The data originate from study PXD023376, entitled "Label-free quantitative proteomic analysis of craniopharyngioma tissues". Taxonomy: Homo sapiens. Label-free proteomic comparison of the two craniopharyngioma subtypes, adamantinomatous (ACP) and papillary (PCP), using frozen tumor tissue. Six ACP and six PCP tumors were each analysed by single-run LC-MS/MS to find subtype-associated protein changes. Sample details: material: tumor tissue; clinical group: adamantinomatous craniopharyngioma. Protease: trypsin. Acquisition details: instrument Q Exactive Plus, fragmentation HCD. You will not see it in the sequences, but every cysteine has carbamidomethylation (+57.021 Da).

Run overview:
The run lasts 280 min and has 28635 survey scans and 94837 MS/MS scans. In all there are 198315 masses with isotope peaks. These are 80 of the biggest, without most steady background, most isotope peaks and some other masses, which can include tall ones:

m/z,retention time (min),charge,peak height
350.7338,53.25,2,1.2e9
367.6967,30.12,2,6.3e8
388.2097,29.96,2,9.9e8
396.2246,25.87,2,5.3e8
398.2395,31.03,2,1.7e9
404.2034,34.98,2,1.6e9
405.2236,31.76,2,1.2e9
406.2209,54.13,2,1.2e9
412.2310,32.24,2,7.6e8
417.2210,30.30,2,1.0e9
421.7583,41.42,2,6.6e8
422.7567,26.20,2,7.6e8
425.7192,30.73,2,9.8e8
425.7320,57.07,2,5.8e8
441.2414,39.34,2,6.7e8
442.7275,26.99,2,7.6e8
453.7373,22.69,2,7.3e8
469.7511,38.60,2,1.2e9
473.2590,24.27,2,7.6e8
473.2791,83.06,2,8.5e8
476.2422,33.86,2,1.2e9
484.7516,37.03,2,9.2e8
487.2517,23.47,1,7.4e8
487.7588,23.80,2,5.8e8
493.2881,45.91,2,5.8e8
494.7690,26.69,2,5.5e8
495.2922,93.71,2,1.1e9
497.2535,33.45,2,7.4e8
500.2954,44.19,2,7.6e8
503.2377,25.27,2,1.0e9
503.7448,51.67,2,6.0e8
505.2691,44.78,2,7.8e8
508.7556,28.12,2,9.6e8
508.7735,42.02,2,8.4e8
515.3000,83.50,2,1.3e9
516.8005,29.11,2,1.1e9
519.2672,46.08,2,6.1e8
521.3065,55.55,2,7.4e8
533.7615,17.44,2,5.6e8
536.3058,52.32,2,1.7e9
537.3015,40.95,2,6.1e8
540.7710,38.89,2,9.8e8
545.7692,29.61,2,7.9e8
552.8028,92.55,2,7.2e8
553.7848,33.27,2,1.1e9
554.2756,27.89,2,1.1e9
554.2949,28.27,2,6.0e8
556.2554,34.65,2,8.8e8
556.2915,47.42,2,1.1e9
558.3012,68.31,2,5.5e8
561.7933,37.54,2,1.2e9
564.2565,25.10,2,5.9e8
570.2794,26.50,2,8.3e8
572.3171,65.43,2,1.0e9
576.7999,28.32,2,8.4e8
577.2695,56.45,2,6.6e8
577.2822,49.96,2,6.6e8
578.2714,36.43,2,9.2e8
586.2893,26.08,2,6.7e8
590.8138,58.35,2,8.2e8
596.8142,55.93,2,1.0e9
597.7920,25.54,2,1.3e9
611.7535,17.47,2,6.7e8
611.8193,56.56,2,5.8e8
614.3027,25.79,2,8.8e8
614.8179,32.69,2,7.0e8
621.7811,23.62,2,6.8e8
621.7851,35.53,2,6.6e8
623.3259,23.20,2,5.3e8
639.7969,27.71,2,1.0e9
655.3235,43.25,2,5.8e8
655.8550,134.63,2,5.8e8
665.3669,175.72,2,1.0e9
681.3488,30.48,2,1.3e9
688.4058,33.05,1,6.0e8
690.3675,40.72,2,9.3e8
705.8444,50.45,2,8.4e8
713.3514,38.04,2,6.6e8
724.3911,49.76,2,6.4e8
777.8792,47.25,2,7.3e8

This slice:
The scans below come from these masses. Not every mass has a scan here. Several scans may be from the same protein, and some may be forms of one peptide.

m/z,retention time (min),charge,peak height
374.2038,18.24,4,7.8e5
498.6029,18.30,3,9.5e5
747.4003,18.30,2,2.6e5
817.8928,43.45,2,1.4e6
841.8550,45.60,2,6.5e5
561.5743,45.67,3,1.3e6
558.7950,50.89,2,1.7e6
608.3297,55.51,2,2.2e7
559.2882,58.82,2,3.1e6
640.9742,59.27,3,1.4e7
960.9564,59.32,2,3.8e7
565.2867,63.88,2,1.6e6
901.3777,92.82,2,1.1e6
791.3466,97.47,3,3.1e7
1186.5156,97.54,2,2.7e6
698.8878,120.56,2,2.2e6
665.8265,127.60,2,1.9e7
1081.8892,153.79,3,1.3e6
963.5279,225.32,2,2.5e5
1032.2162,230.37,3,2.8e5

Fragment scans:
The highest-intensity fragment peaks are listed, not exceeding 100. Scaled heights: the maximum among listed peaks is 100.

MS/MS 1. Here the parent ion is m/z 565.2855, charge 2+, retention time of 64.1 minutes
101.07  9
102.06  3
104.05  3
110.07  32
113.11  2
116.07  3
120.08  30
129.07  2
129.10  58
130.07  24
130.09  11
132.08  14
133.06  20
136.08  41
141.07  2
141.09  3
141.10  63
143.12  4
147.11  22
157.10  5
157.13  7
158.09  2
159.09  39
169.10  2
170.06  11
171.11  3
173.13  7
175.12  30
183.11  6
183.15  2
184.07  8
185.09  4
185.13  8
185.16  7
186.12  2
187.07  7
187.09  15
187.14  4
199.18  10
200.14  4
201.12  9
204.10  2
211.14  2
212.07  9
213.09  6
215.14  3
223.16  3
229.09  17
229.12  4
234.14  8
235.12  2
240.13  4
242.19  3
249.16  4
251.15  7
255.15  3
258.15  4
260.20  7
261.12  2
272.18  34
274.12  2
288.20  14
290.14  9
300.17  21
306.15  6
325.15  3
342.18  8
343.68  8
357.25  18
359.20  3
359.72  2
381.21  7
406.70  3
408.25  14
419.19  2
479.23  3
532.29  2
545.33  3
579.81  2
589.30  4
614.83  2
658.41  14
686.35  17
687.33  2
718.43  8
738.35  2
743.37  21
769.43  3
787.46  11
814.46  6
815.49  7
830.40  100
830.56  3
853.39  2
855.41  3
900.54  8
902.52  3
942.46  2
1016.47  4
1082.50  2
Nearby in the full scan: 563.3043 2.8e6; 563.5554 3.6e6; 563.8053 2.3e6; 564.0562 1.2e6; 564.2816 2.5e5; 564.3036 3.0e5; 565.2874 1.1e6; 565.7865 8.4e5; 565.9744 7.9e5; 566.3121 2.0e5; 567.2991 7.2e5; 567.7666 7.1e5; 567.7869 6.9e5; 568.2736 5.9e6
Candidate sequences:
- LWSGPGLEDR, probability 99%
Peak identities: 830.40 [y8] | 159.09 [imm. W] | 272.18 [a2] | 175.12 [y1] | 300.17 [b2] | 743.37 [y7] | 686.35 [y6] | 290.14 [y2] | 343.68 [y6++] | 1016.47 [y9] | 589.30 [y5] | 102.06 [imm. E] | 406.70 [y8-H2O++] | 419.19 [y3] | 158.09 [y1-NH3]

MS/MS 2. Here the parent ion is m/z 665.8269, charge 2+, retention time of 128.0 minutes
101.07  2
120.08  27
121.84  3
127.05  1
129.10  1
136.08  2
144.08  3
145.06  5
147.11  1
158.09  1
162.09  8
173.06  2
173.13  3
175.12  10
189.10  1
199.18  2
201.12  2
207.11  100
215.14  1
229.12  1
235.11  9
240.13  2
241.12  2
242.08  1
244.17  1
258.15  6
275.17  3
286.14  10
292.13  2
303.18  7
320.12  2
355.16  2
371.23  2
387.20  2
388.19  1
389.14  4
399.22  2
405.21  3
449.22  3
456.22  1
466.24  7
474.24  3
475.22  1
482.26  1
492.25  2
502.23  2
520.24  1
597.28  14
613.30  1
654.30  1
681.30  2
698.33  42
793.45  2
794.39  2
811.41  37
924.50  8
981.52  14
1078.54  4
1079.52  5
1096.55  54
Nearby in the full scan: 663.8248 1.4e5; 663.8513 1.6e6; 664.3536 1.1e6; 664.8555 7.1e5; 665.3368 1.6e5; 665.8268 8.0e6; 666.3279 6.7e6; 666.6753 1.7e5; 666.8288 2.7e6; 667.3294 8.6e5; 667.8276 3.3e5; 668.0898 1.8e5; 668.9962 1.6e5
Candidate sequences:
- SFN(+0.98)GLLTMYQR, probability 99%
Peak identities: 207.11 [a2] | 1096.55 [y9] | 698.33 [y5] | 811.41 [y6] | 120.08 [imm. F] | 981.52 [y8] | 597.28 [y4] | 286.14 [internal-N(+0.98)GL] | 175.12 [y1] | 235.11 [b2] | 924.50 [y7] | 466.24 [y3] | 303.18 [y2] | 1079.52 [y9-NH3] | 145.06 [internal-N(+0.98)G-CO] | 389.14 [b4-H2O] | 1078.54 [y9-H2O] | 449.22 [y3-NH3] | 292.13 [internal-YQ] | 502.23 [b5-H2O] | 320.12 [internal-FN(+0.98)G] | 136.08 [imm. Y] | 399.22 [internal-N(+0.98)GLL] | 492.25 [a5] | 681.30 [y5-NH3] | 173.06 [internal-N(+0.98)G] | 101.07 [imm. Q] | 794.39 [y6-NH3] | 482.26 [y8-H2O++] | 520.24 [b5] | 158.09 [y1-NH3] | 613.30 [y10-H2O++] | 215.14 [internal-LT]

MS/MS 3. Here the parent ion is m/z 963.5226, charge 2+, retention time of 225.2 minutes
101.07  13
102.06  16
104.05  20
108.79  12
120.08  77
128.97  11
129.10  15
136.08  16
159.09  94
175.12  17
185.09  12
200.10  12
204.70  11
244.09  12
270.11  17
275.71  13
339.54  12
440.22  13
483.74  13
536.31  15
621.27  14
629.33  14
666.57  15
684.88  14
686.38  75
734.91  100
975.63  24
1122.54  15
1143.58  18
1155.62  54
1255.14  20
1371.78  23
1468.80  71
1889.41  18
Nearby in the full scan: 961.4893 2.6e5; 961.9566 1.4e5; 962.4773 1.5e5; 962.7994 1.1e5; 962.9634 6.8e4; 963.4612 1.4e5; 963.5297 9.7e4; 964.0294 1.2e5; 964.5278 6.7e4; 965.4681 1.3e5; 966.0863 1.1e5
Candidate sequences: unassigned

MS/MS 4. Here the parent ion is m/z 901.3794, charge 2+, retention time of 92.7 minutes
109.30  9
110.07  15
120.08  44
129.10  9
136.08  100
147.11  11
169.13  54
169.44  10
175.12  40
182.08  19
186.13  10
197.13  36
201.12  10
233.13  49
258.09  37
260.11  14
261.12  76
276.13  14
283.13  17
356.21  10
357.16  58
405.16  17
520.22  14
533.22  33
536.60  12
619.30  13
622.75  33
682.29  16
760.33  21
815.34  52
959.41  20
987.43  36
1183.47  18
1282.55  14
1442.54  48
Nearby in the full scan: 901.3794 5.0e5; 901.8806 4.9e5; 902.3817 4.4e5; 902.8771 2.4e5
Candidate sequences:
- YPVCVACHPCFQTY, probability 99%
Peak identities: 136.08 [imm. Y] | 261.12 [b2] | 357.16 [internal-PVC] | 169.13 [internal-PV-CO] | 815.34 [y6] | 233.13 [a2] | 1442.54 [y11] | 120.08 [imm. F] | 258.09 [internal-PC] | 197.13 [internal-PV] | 987.43 [b8] | 533.22 [internal-PCFQ] | 622.75 [b10++] | 760.33 [b12++] | 182.08 [y1] | 1183.47 [y9] | 283.13 [y2] | 405.16 [internal-PCF] | 110.07 [imm. H] | 276.13 [internal-FQ] | 520.22 [b4] | 260.11 [internal-VC] | 1282.55 [y10] | 619.30 [b5]

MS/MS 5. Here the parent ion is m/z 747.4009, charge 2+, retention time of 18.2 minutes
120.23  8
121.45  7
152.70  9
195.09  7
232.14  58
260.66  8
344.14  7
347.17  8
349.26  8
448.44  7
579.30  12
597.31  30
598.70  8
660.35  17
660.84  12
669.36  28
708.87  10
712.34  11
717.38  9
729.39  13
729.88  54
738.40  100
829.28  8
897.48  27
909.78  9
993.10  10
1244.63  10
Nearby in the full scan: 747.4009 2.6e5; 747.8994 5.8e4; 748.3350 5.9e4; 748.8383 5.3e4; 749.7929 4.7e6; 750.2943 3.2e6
Candidate sequences:
- RVEQIRDHIN(+0.98)GR, probability 99%
Peak identities: 738.40 [prec-H2O++] | 232.14 [y2] | 597.31 [y5] | 669.36 [y11++] | 897.48 [b7] | 660.35 [b11++] | 660.84 [y11-NH3++] | 712.34 [y6] | 1244.63 [b10-H2O] | 347.17 [y3]

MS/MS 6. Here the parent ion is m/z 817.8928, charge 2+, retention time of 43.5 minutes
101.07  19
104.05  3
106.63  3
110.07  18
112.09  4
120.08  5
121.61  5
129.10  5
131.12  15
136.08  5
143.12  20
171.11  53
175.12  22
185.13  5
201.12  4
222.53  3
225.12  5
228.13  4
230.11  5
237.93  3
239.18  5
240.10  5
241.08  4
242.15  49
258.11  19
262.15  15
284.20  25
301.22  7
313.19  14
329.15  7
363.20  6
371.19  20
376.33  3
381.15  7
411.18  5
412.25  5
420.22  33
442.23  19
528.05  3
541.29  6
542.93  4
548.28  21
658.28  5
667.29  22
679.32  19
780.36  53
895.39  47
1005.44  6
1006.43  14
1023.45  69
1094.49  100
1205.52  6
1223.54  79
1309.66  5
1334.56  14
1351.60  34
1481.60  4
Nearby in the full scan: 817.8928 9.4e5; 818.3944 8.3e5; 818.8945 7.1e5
Candidate sequences:
- VALQEAQDTMQGTSR, probability 99%
Peak identities: 1094.49 [y10] | 1223.54 [y11] | 1023.45 [y9] | 780.36 [y7] | 171.11 [b2] | 242.15 [internal-LQ] | 895.39 [y8] | 1351.60 [y12] | 420.22 [y4] | 284.20 [b3] | 667.29 [y12-H2O++] | 175.12 [y1] | 548.28 [y5] | 371.19 [internal-LQE] | 143.12 [a2] | 679.32 [y6] | 258.11 [internal-QE] | 442.23 [internal-ALQE] | 101.07 [imm. Q] | 262.15 [y2] | 313.19 [internal-ALQ] | 1006.43 [y9-NH3] | 1334.56 [y12-NH3] | 329.15 [internal-QEA] | 1205.52 [y11-H2O] | 1005.44 [y9-H2O] | 541.29 [b5] | 363.20 [y3] | 240.10 [internal-QE-H2O] | 412.25 [b4] | 185.13 [internal-AL] | 230.11 [internal-QE-CO] | 112.09 [imm. R-NH3] | 104.05 [imm. M]

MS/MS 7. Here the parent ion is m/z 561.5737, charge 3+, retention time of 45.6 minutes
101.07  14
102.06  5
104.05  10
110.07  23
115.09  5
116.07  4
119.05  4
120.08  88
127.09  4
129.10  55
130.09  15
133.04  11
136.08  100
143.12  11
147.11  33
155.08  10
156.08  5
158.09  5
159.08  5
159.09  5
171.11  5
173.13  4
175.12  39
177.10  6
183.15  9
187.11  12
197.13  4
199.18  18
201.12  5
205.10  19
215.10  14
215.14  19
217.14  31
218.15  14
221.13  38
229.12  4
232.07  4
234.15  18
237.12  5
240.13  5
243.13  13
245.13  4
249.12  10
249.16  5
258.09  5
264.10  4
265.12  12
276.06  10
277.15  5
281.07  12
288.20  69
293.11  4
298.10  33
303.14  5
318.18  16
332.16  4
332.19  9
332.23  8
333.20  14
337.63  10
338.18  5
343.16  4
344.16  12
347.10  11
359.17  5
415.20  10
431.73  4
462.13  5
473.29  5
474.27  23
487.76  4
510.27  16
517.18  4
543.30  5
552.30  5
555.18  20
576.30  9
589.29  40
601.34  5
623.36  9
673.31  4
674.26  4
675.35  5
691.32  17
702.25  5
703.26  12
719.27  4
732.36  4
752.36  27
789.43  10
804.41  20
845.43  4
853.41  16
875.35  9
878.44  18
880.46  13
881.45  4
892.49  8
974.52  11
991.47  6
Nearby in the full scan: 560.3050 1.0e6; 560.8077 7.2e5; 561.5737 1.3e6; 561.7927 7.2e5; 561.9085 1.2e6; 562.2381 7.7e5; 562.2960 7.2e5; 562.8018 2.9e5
Candidate sequences:
- CHPCFQTYDADLR, probability 99%
Peak identities: 136.08 [imm. Y] | 120.08 [imm. F] | 288.20 [y2] | 589.29 [y5] | 175.12 [y1] | 298.10 [b2] | 752.36 [y6] | 110.07 [imm. H] | 474.27 [y4] | 555.18 [b4] | 853.41 [y7] | 101.07 [imm. Q] | 133.04 [a1] | 702.25 [b5] | 158.09 [y1-NH3]

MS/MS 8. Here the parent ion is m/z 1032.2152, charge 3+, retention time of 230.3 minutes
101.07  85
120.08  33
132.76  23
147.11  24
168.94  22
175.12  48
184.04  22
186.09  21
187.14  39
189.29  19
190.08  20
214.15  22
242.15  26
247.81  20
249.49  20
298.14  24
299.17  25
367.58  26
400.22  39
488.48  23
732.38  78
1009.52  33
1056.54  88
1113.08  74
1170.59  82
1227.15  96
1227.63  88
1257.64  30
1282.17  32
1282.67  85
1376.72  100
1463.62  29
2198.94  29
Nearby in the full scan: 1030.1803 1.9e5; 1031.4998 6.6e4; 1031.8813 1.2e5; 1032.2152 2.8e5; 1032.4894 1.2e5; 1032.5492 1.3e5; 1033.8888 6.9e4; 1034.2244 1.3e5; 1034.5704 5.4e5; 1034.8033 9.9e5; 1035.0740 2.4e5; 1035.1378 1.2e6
Candidate sequences:
- TLQGLQLDLPLEEETLSLPRDLESLDR selected as M+1, probability 75%
- TLQGLQ(+0.98)LDLPLEEETLSLPRDLESLDR, probability 15%
Peak identities, assuming the first: 1227.15 [y21++] | 1056.54 [y18++] | 101.07 [imm. Q] | 1282.67 [y11-H2O] | 1170.59 [y20++] | 732.38 [y6] | 1113.08 [y19++] | 175.12 [y1] | 400.22 [b4] | 187.14 [a2] | 1282.17 [y22-H2O++] | 242.15 [internal-LQ] | 299.17 [internal-LQG] | 214.15 [internal-LQ-CO] | 186.09 [internal-QG]

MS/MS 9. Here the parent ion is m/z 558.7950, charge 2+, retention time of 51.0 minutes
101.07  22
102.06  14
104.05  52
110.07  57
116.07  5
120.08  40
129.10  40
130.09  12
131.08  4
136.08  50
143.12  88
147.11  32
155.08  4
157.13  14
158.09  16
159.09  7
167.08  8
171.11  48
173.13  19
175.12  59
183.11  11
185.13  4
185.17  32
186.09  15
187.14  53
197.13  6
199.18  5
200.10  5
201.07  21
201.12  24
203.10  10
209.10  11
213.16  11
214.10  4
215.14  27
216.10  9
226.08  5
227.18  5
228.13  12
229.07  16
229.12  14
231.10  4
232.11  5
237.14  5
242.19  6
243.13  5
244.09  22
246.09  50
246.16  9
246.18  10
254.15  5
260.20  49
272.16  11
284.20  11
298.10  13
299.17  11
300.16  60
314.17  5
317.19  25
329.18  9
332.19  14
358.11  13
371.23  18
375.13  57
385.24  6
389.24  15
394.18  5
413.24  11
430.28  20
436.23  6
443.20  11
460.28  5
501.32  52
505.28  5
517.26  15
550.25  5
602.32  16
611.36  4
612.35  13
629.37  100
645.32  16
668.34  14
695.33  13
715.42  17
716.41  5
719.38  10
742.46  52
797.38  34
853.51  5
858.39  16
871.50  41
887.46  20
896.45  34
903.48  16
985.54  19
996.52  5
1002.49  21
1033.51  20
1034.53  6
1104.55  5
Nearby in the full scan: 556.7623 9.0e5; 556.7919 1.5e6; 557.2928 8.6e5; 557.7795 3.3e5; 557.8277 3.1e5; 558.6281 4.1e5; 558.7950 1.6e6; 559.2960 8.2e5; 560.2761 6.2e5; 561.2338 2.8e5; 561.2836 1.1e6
Candidate sequences:
- MNEIQAIAAR, probability 99%
Peak identities: 629.37 [y6] | 175.12 [y1] | 375.13 [b3] | 742.46 [y7] | 104.05 [imm. M] | 501.32 [y5] | 246.09 [b2] | 871.50 [y8] | 317.19 [y3] | 101.07 [imm. Q] | 430.28 [y4] | 985.54 [y9] | 158.09 [y1-NH3] | 229.07 [b2-NH3] | 102.06 [imm. E] | 612.35 [y6-NH3] | 358.11 [b3-NH3] | 246.16 [y2]

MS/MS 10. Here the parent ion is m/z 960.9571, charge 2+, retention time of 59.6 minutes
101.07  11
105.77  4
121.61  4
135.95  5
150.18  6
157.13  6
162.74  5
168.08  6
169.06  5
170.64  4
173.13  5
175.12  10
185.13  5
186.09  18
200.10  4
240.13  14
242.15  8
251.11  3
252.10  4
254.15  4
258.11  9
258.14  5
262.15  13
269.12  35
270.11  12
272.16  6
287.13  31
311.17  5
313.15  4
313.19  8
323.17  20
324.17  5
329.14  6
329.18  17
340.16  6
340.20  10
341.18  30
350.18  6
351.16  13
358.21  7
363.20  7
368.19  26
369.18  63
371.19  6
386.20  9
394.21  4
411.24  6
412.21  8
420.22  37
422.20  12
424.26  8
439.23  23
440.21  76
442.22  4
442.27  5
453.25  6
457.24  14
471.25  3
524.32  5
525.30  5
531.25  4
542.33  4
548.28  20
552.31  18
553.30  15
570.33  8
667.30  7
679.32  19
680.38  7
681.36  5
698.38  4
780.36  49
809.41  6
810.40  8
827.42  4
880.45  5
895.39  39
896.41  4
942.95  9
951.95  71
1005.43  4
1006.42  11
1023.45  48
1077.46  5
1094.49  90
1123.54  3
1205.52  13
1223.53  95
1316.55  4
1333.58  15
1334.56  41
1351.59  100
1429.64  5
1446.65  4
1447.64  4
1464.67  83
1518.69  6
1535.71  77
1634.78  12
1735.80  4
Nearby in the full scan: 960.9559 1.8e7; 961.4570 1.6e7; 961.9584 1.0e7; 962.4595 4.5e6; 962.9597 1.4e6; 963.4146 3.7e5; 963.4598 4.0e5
Against scan 6, this peptide measures about 286.13 Da heavier. The peaks in common include scan 6's y5, y6, y7, y8, y9, y10, y11 and y12. Shifted by that mass: scan 6's b2 to 457.24 (b5 here), b3 to 570.33 (b6 here), b4 to 698.38 (b7 here), b5 to 827.42 (b8 here).
Candidate sequences:
- QGTVALQEAQDTMQGTSR, probability 99%
Peak identities: 1351.59 [y12] | 1223.53 [y11] | 1094.49 [y10] | 1464.67 [y13] | 1535.71 [y14] | 440.21 [b5-NH3] | 951.95 [prec-H2O++] | 369.18 [b4-NH3] | 780.36 [y7] | 1023.45 [y9] | 1334.56 [y12-NH3] | 895.39 [y8] | 420.22 [y4] | 269.12 [b3-H2O] | 287.13 [b3] | 368.19 [b4-H2O] | 439.23 [b5-H2O] | 548.28 [y5] | 679.32 [y6] | 552.31 [b6-H2O] | 186.09 [b2] | 329.18 [internal-GTVA] | 553.30 [b6-NH3] | 1333.58 [y12-H2O] | 457.24 [b5] | 240.13 [internal-GTV-H2O] | 1205.52 [y11-H2O] | 262.15 [y2] | 1634.78 [y15] | 270.11 [b3-NH3] | 101.07 [a1] | 1006.42 [y9-NH3] | 175.12 [y1] | 258.11 [internal-QE] | 386.20 [b4] | 242.15 [internal-LQ] | 810.40 [b8-NH3] | 313.19 [internal-ALQ] | 570.33 [b6] | 358.21 [a4] | 680.38 [b7-H2O] | 667.30 [y12-H2O++] | 363.20 [y3] | 157.13 [internal-AL-CO] | 809.41 [b8-H2O] | 168.08 [b2-H2O] | 1518.69 [y14-NH3] | 329.14 [internal-QEA] | 272.16 [internal-TVA] | 371.19 [internal-LQE] | 169.06 [b2-NH3] | 185.13 [internal-AL] | 258.14 [internal-GTV] | 1077.46 [y10-NH3] | 681.36 [b7-NH3] | 880.45 [b9-H2O] | 200.10 [internal-AQ] | 698.38 [b7] | 531.25 [y5-NH3] | 542.33 [a6] | 254.15 [internal-TVA-H2O] | 1005.43 [y9-H2O] | 827.42 [b8] | 1447.64 [y13-NH3] | 1123.54 [b11-H2O]

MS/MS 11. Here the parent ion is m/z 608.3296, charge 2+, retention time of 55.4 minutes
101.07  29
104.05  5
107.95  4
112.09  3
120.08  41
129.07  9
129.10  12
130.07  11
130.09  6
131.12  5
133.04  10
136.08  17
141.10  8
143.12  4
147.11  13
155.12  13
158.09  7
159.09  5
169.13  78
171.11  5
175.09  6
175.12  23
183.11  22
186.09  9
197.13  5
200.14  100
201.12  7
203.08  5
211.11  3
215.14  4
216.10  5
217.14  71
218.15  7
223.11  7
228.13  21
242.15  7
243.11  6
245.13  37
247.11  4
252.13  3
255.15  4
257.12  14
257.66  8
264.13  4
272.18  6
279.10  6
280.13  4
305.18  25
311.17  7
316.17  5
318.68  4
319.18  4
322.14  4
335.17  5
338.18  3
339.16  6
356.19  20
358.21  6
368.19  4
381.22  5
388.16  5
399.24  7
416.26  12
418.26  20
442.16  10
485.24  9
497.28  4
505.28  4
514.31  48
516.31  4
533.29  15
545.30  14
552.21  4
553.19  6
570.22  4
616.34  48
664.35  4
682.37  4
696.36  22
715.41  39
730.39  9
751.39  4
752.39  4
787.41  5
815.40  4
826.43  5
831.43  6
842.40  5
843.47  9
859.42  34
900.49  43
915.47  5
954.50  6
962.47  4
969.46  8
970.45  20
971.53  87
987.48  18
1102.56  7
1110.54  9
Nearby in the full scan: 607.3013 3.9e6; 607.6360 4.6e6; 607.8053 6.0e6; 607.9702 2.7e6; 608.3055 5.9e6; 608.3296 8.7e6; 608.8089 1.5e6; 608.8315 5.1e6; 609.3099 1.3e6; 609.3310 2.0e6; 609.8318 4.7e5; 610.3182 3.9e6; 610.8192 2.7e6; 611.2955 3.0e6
Candidate sequences:
- LMAGQVAEQLR, probability 99%
Peak identities: 971.53 [y9] | 217.14 [a2] | 616.34 [y5] | 900.49 [y8] | 715.41 [y6] | 245.13 [b2] | 101.07 [imm. Q] | 175.12 [y1] | 356.19 [internal-AGQV] | 257.12 [internal-AGQ] | 545.30 [y4] | 416.26 [y3] | 843.47 [y7] | 1102.56 [y10] | 158.09 [y1-NH3] | 399.24 [y3-NH3] | 954.50 [y9-NH3] | 358.21 [y6++] | 104.05 [imm. M] | 316.17 [b3] | 388.16 [internal-MAGQ] | 112.09 [imm. R-NH3]

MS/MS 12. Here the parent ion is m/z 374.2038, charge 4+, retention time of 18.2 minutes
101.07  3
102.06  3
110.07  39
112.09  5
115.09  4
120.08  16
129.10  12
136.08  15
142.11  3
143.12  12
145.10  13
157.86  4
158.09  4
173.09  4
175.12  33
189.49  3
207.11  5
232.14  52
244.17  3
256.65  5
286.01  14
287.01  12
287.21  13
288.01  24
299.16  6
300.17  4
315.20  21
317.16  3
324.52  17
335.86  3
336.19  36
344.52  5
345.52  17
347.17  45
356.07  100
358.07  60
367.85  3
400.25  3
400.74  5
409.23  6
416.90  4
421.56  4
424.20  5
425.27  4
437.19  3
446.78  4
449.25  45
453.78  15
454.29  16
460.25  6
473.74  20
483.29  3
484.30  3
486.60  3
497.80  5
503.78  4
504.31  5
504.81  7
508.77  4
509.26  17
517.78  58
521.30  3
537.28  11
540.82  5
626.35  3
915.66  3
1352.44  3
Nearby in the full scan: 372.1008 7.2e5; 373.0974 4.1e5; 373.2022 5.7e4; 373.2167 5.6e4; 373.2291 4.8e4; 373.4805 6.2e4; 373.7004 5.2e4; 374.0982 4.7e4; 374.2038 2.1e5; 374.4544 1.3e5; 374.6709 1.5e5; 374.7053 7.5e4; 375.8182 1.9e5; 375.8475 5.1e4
Candidate sequences:
- RVEQIRDHIN(+0.98)GR, probability 85%
- something unlisted, probability 15%
Peak identities: 517.78 [b8++] | 232.14 [y2] | 347.17 [y3] | 449.25 [b7++] | 110.07 [imm. H] | 175.12 [y1] | 509.26 [b8-NH3++] | 345.52 [b8+++] | 120.08 [b2-NH3++] | 460.25 [y4] | 299.16 [y5++] | 112.09 [imm. R-NH3] | 421.56 [b10+++] | 508.77 [b8-H2O++] | 158.09 [y1-NH3] | 101.07 [imm. Q] | 102.06 [imm. E]

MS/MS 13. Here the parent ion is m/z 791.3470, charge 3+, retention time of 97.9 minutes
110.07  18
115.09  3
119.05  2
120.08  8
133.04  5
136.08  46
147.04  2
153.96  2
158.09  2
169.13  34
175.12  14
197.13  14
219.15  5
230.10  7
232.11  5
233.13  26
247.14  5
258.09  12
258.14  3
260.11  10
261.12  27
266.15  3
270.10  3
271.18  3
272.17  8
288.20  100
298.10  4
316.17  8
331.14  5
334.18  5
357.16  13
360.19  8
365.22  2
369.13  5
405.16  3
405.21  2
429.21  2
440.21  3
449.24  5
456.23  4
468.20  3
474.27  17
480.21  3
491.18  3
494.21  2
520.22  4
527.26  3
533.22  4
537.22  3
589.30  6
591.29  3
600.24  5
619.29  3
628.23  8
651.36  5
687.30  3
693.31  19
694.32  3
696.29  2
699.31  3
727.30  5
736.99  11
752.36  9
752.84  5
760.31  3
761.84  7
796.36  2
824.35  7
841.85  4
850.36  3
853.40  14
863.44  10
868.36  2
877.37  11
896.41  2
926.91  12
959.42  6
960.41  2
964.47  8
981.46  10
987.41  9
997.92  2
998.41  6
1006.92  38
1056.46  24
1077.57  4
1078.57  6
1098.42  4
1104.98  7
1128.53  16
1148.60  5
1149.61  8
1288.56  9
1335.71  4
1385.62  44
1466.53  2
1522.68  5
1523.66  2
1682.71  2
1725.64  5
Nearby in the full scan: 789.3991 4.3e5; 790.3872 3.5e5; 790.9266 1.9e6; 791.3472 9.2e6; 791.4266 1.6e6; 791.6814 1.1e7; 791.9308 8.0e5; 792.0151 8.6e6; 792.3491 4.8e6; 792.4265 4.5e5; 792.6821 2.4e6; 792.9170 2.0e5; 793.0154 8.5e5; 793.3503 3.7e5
Relative to scan 4, this peptide measures about 570.27 Da heavier. Shared peaks include scan 4's b2, b4, b5, b8 and b12++. Moved by the same mass: that scan's y1 to 752.36 (y6 here), y2 to 853.40 (y7 here), y6 to 1385.62 (y11 here).
Candidate sequences:
- YPVCVACHPCFQTYDADLR, probability 99%
Peak identities: 288.20 [y2] | 136.08 [imm. Y] | 1385.62 [y11] | 1006.92 [y16++] | 169.13 [internal-PV-CO] | 261.12 [b2] | 233.13 [a2] | 1056.46 [y17++] | 693.31 [y11++] | 110.07 [imm. H] | 474.27 [y4] | 1128.53 [y9] | 853.40 [y7] | 197.13 [internal-PV] | 175.12 [y1] | 357.16 [internal-PVC] | 258.09 [internal-PC] | 926.91 [y15++] | 736.99 [y18+++] | 877.37 [y14++] | 260.11 [internal-VC] | 981.46 [y8] | 752.36 [y6] | 987.41 [b8] | 1288.56 [y10] | 120.08 [imm. F] | 360.19 [b3] | 1104.98 [y18++] | 230.10 [internal-PC-CO] | 761.84 [y12++] | 589.30 [y5] | 959.42 [a8] | 998.41 [y16-NH3++] | 133.04 [imm. C(cam)] | 331.14 [internal-CVA] | 232.11 [internal-VC-CO] | 369.13 [internal-ACH] | 752.84 [y12-H2O++] | 1522.68 [y12] | 520.22 [b4] | 456.23 [internal-PVCV] | 841.85 [y13++] | 533.22 [internal-PCFQ] | 298.10 [internal-CH] | 527.26 [internal-PVCVA] | 405.16 [internal-PCF] | 591.29 [a5] | 271.18 [y2-NH3] | 468.20 [internal-VACH] | 687.30 [internal-PVCVAC] | 619.29 [b5] | 270.10 [internal-CH-CO] | 850.36 [b7] | 491.18 [internal-CVAC] | 760.31 [b12++] | 158.09 [y1-NH3] | 868.36 [y14-H2O++] | 997.92 [y16-H2O++] | 494.21 [b8++] | 1682.71 [y13] | 696.29 [b11++]

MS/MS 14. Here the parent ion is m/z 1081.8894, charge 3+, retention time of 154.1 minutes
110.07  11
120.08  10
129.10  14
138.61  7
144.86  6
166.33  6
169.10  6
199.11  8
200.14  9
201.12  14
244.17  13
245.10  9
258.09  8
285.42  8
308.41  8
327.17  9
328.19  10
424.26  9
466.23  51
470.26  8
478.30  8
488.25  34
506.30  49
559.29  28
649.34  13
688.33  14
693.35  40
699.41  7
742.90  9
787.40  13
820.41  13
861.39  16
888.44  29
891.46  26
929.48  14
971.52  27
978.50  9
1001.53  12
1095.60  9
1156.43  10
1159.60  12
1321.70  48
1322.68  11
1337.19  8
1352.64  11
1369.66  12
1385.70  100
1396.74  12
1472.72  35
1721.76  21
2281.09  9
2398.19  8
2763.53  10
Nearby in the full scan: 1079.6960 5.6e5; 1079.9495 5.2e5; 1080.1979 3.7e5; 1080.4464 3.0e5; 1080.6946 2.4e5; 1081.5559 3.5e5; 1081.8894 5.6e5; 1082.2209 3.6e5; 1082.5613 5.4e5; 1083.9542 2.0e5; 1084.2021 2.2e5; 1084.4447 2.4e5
Candidate sequences: no peptide assigned

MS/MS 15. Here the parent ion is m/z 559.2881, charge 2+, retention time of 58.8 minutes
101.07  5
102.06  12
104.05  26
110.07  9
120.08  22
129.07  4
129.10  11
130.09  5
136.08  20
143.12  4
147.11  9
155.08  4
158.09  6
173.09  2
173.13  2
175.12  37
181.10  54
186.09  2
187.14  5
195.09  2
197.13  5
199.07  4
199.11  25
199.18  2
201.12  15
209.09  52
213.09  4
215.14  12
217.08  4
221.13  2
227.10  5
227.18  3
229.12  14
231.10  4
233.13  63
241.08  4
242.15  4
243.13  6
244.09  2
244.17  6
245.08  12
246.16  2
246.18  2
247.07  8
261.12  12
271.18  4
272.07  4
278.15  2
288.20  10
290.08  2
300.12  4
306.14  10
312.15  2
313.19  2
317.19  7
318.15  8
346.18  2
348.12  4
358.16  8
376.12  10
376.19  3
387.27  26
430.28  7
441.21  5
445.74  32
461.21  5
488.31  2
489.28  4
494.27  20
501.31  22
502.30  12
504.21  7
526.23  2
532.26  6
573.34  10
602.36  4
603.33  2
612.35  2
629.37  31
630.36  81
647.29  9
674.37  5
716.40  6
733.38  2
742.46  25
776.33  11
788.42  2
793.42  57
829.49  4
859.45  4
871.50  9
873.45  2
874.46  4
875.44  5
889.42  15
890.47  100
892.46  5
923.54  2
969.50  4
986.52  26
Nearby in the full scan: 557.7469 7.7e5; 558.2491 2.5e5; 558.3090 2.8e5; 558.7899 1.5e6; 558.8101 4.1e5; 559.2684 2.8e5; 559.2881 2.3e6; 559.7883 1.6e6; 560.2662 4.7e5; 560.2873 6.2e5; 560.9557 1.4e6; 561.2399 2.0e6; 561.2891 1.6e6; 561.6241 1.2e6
Relative to scan 9, the neutral mass is about 0.99 Da heavier. Recurring here: that scan's y1, y2, y3, y4, y5, y6, y7 and y8. Shifted by that mass: that scan's b2 to 247.07, b3 to 376.12, y9 to 986.52.
Candidate sequences:
- MN(+0.98)EIQAIAAR, probability 99%
Peak identities: 175.12 [y1] | 629.37 [y6] | 986.52 [y9] | 104.05 [imm. M] | 742.46 [y7] | 501.31 [y5] | 102.06 [imm. E] | 376.12 [b3] | 871.50 [y8] | 247.07 [b2] | 317.19 [y3] | 430.28 [y4] | 158.09 [y1-NH3] | 101.07 [imm. Q] | 348.12 [a3] | 969.50 [y9-NH3] | 246.16 [y2] | 612.35 [y6-NH3]
Likely interfering peptide: EPPYGADVLR (2+), giving 227.10 [b2] | 288.20 [y2] | 387.27 [y3] | 502.30 [y4] | 573.34 [y5] | 630.36 [y6] | 793.42 [y7] | 890.47 [y8]

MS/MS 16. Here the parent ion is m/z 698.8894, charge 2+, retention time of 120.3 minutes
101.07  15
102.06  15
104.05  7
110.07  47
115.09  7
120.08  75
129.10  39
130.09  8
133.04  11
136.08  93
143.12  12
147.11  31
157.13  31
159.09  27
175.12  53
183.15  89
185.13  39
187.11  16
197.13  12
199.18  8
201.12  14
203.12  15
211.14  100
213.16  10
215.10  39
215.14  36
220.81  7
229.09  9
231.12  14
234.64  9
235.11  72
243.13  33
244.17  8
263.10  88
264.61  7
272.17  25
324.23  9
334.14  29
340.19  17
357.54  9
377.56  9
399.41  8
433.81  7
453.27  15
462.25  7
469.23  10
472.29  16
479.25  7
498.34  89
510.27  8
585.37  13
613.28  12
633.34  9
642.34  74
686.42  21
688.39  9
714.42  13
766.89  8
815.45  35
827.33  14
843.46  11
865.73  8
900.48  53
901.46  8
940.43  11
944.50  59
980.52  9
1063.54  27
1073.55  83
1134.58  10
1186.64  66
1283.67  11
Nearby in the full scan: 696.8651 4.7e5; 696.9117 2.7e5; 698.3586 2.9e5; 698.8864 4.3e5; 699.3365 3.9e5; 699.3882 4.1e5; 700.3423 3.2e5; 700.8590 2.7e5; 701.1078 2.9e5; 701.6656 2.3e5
Candidate sequences:
- LPLEEETLSLPR, probability 99%
Peak identities: 211.14 [b2] | 183.15 [a2] | 1073.55 [y9] | 642.34 [y11++] | 1186.64 [y10] | 944.50 [y8] | 175.12 [y1] | 815.45 [y7] | 272.17 [y2] | 686.42 [y6] | 340.19 [internal-PLE] | 472.29 [y4] | 102.06 [imm. E] | 453.27 [b4] | 585.37 [y5] | 1283.67 [y11] | 469.23 [internal-PLEE] | 633.34 [y11-H2O++] | 324.23 [b3]

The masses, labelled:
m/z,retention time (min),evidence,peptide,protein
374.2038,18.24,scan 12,RVEQIRDHIN(+0.98)GR,LAMB3
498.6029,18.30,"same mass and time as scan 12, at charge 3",RVEQIRDHIN(+0.98)GR,LAMB3
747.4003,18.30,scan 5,RVEQIRDHIN(+0.98)GR,LAMB3
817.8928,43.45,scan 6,VALQEAQDTMQGTSR,LAMB3
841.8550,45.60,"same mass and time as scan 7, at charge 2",CHPCFQTYDADLR,LAMB3
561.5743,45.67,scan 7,CHPCFQTYDADLR,LAMB3
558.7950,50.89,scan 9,MNEIQAIAAR,LAMB3
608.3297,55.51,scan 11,LMAGQVAEQLR,LAMB3
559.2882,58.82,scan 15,MN(+0.98)EIQAIAAR,LAMB3
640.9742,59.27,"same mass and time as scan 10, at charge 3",QGTVALQEAQDTMQGTSR,LAMB3
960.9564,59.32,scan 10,QGTVALQEAQDTMQGTSR,LAMB3
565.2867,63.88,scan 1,LWSGPGLEDR,LAMB3
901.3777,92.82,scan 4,YPVCVACHPCFQTY,LAMB3
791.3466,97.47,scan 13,YPVCVACHPCFQTYDADLR,LAMB3
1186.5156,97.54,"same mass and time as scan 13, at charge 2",YPVCVACHPCFQTYDADLR,LAMB3
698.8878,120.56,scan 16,LPLEEETLSLPR,LAMB3
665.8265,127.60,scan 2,SFN(+0.98)GLLTMYQR,LAMB3
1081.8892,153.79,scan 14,unassigned,-
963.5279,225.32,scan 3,unassigned,-
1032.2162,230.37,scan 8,TLQGLQLDLPLEEETLSLPRDLESLDR selected as M+1 (uncertain),LAMB3

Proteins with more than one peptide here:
- Scans 1, 2, 4, 5, 6, 7, 8, 9, 10, 11, 12, 13, 15 and 16: 12 peptides of Laminin subunit beta-3 (LAMB3, Q13751). These scans cover residues 575-593, 609-618, 661-698, 830-840, 932-941, 989-1006 and 1153-1164 of its 1172 residues.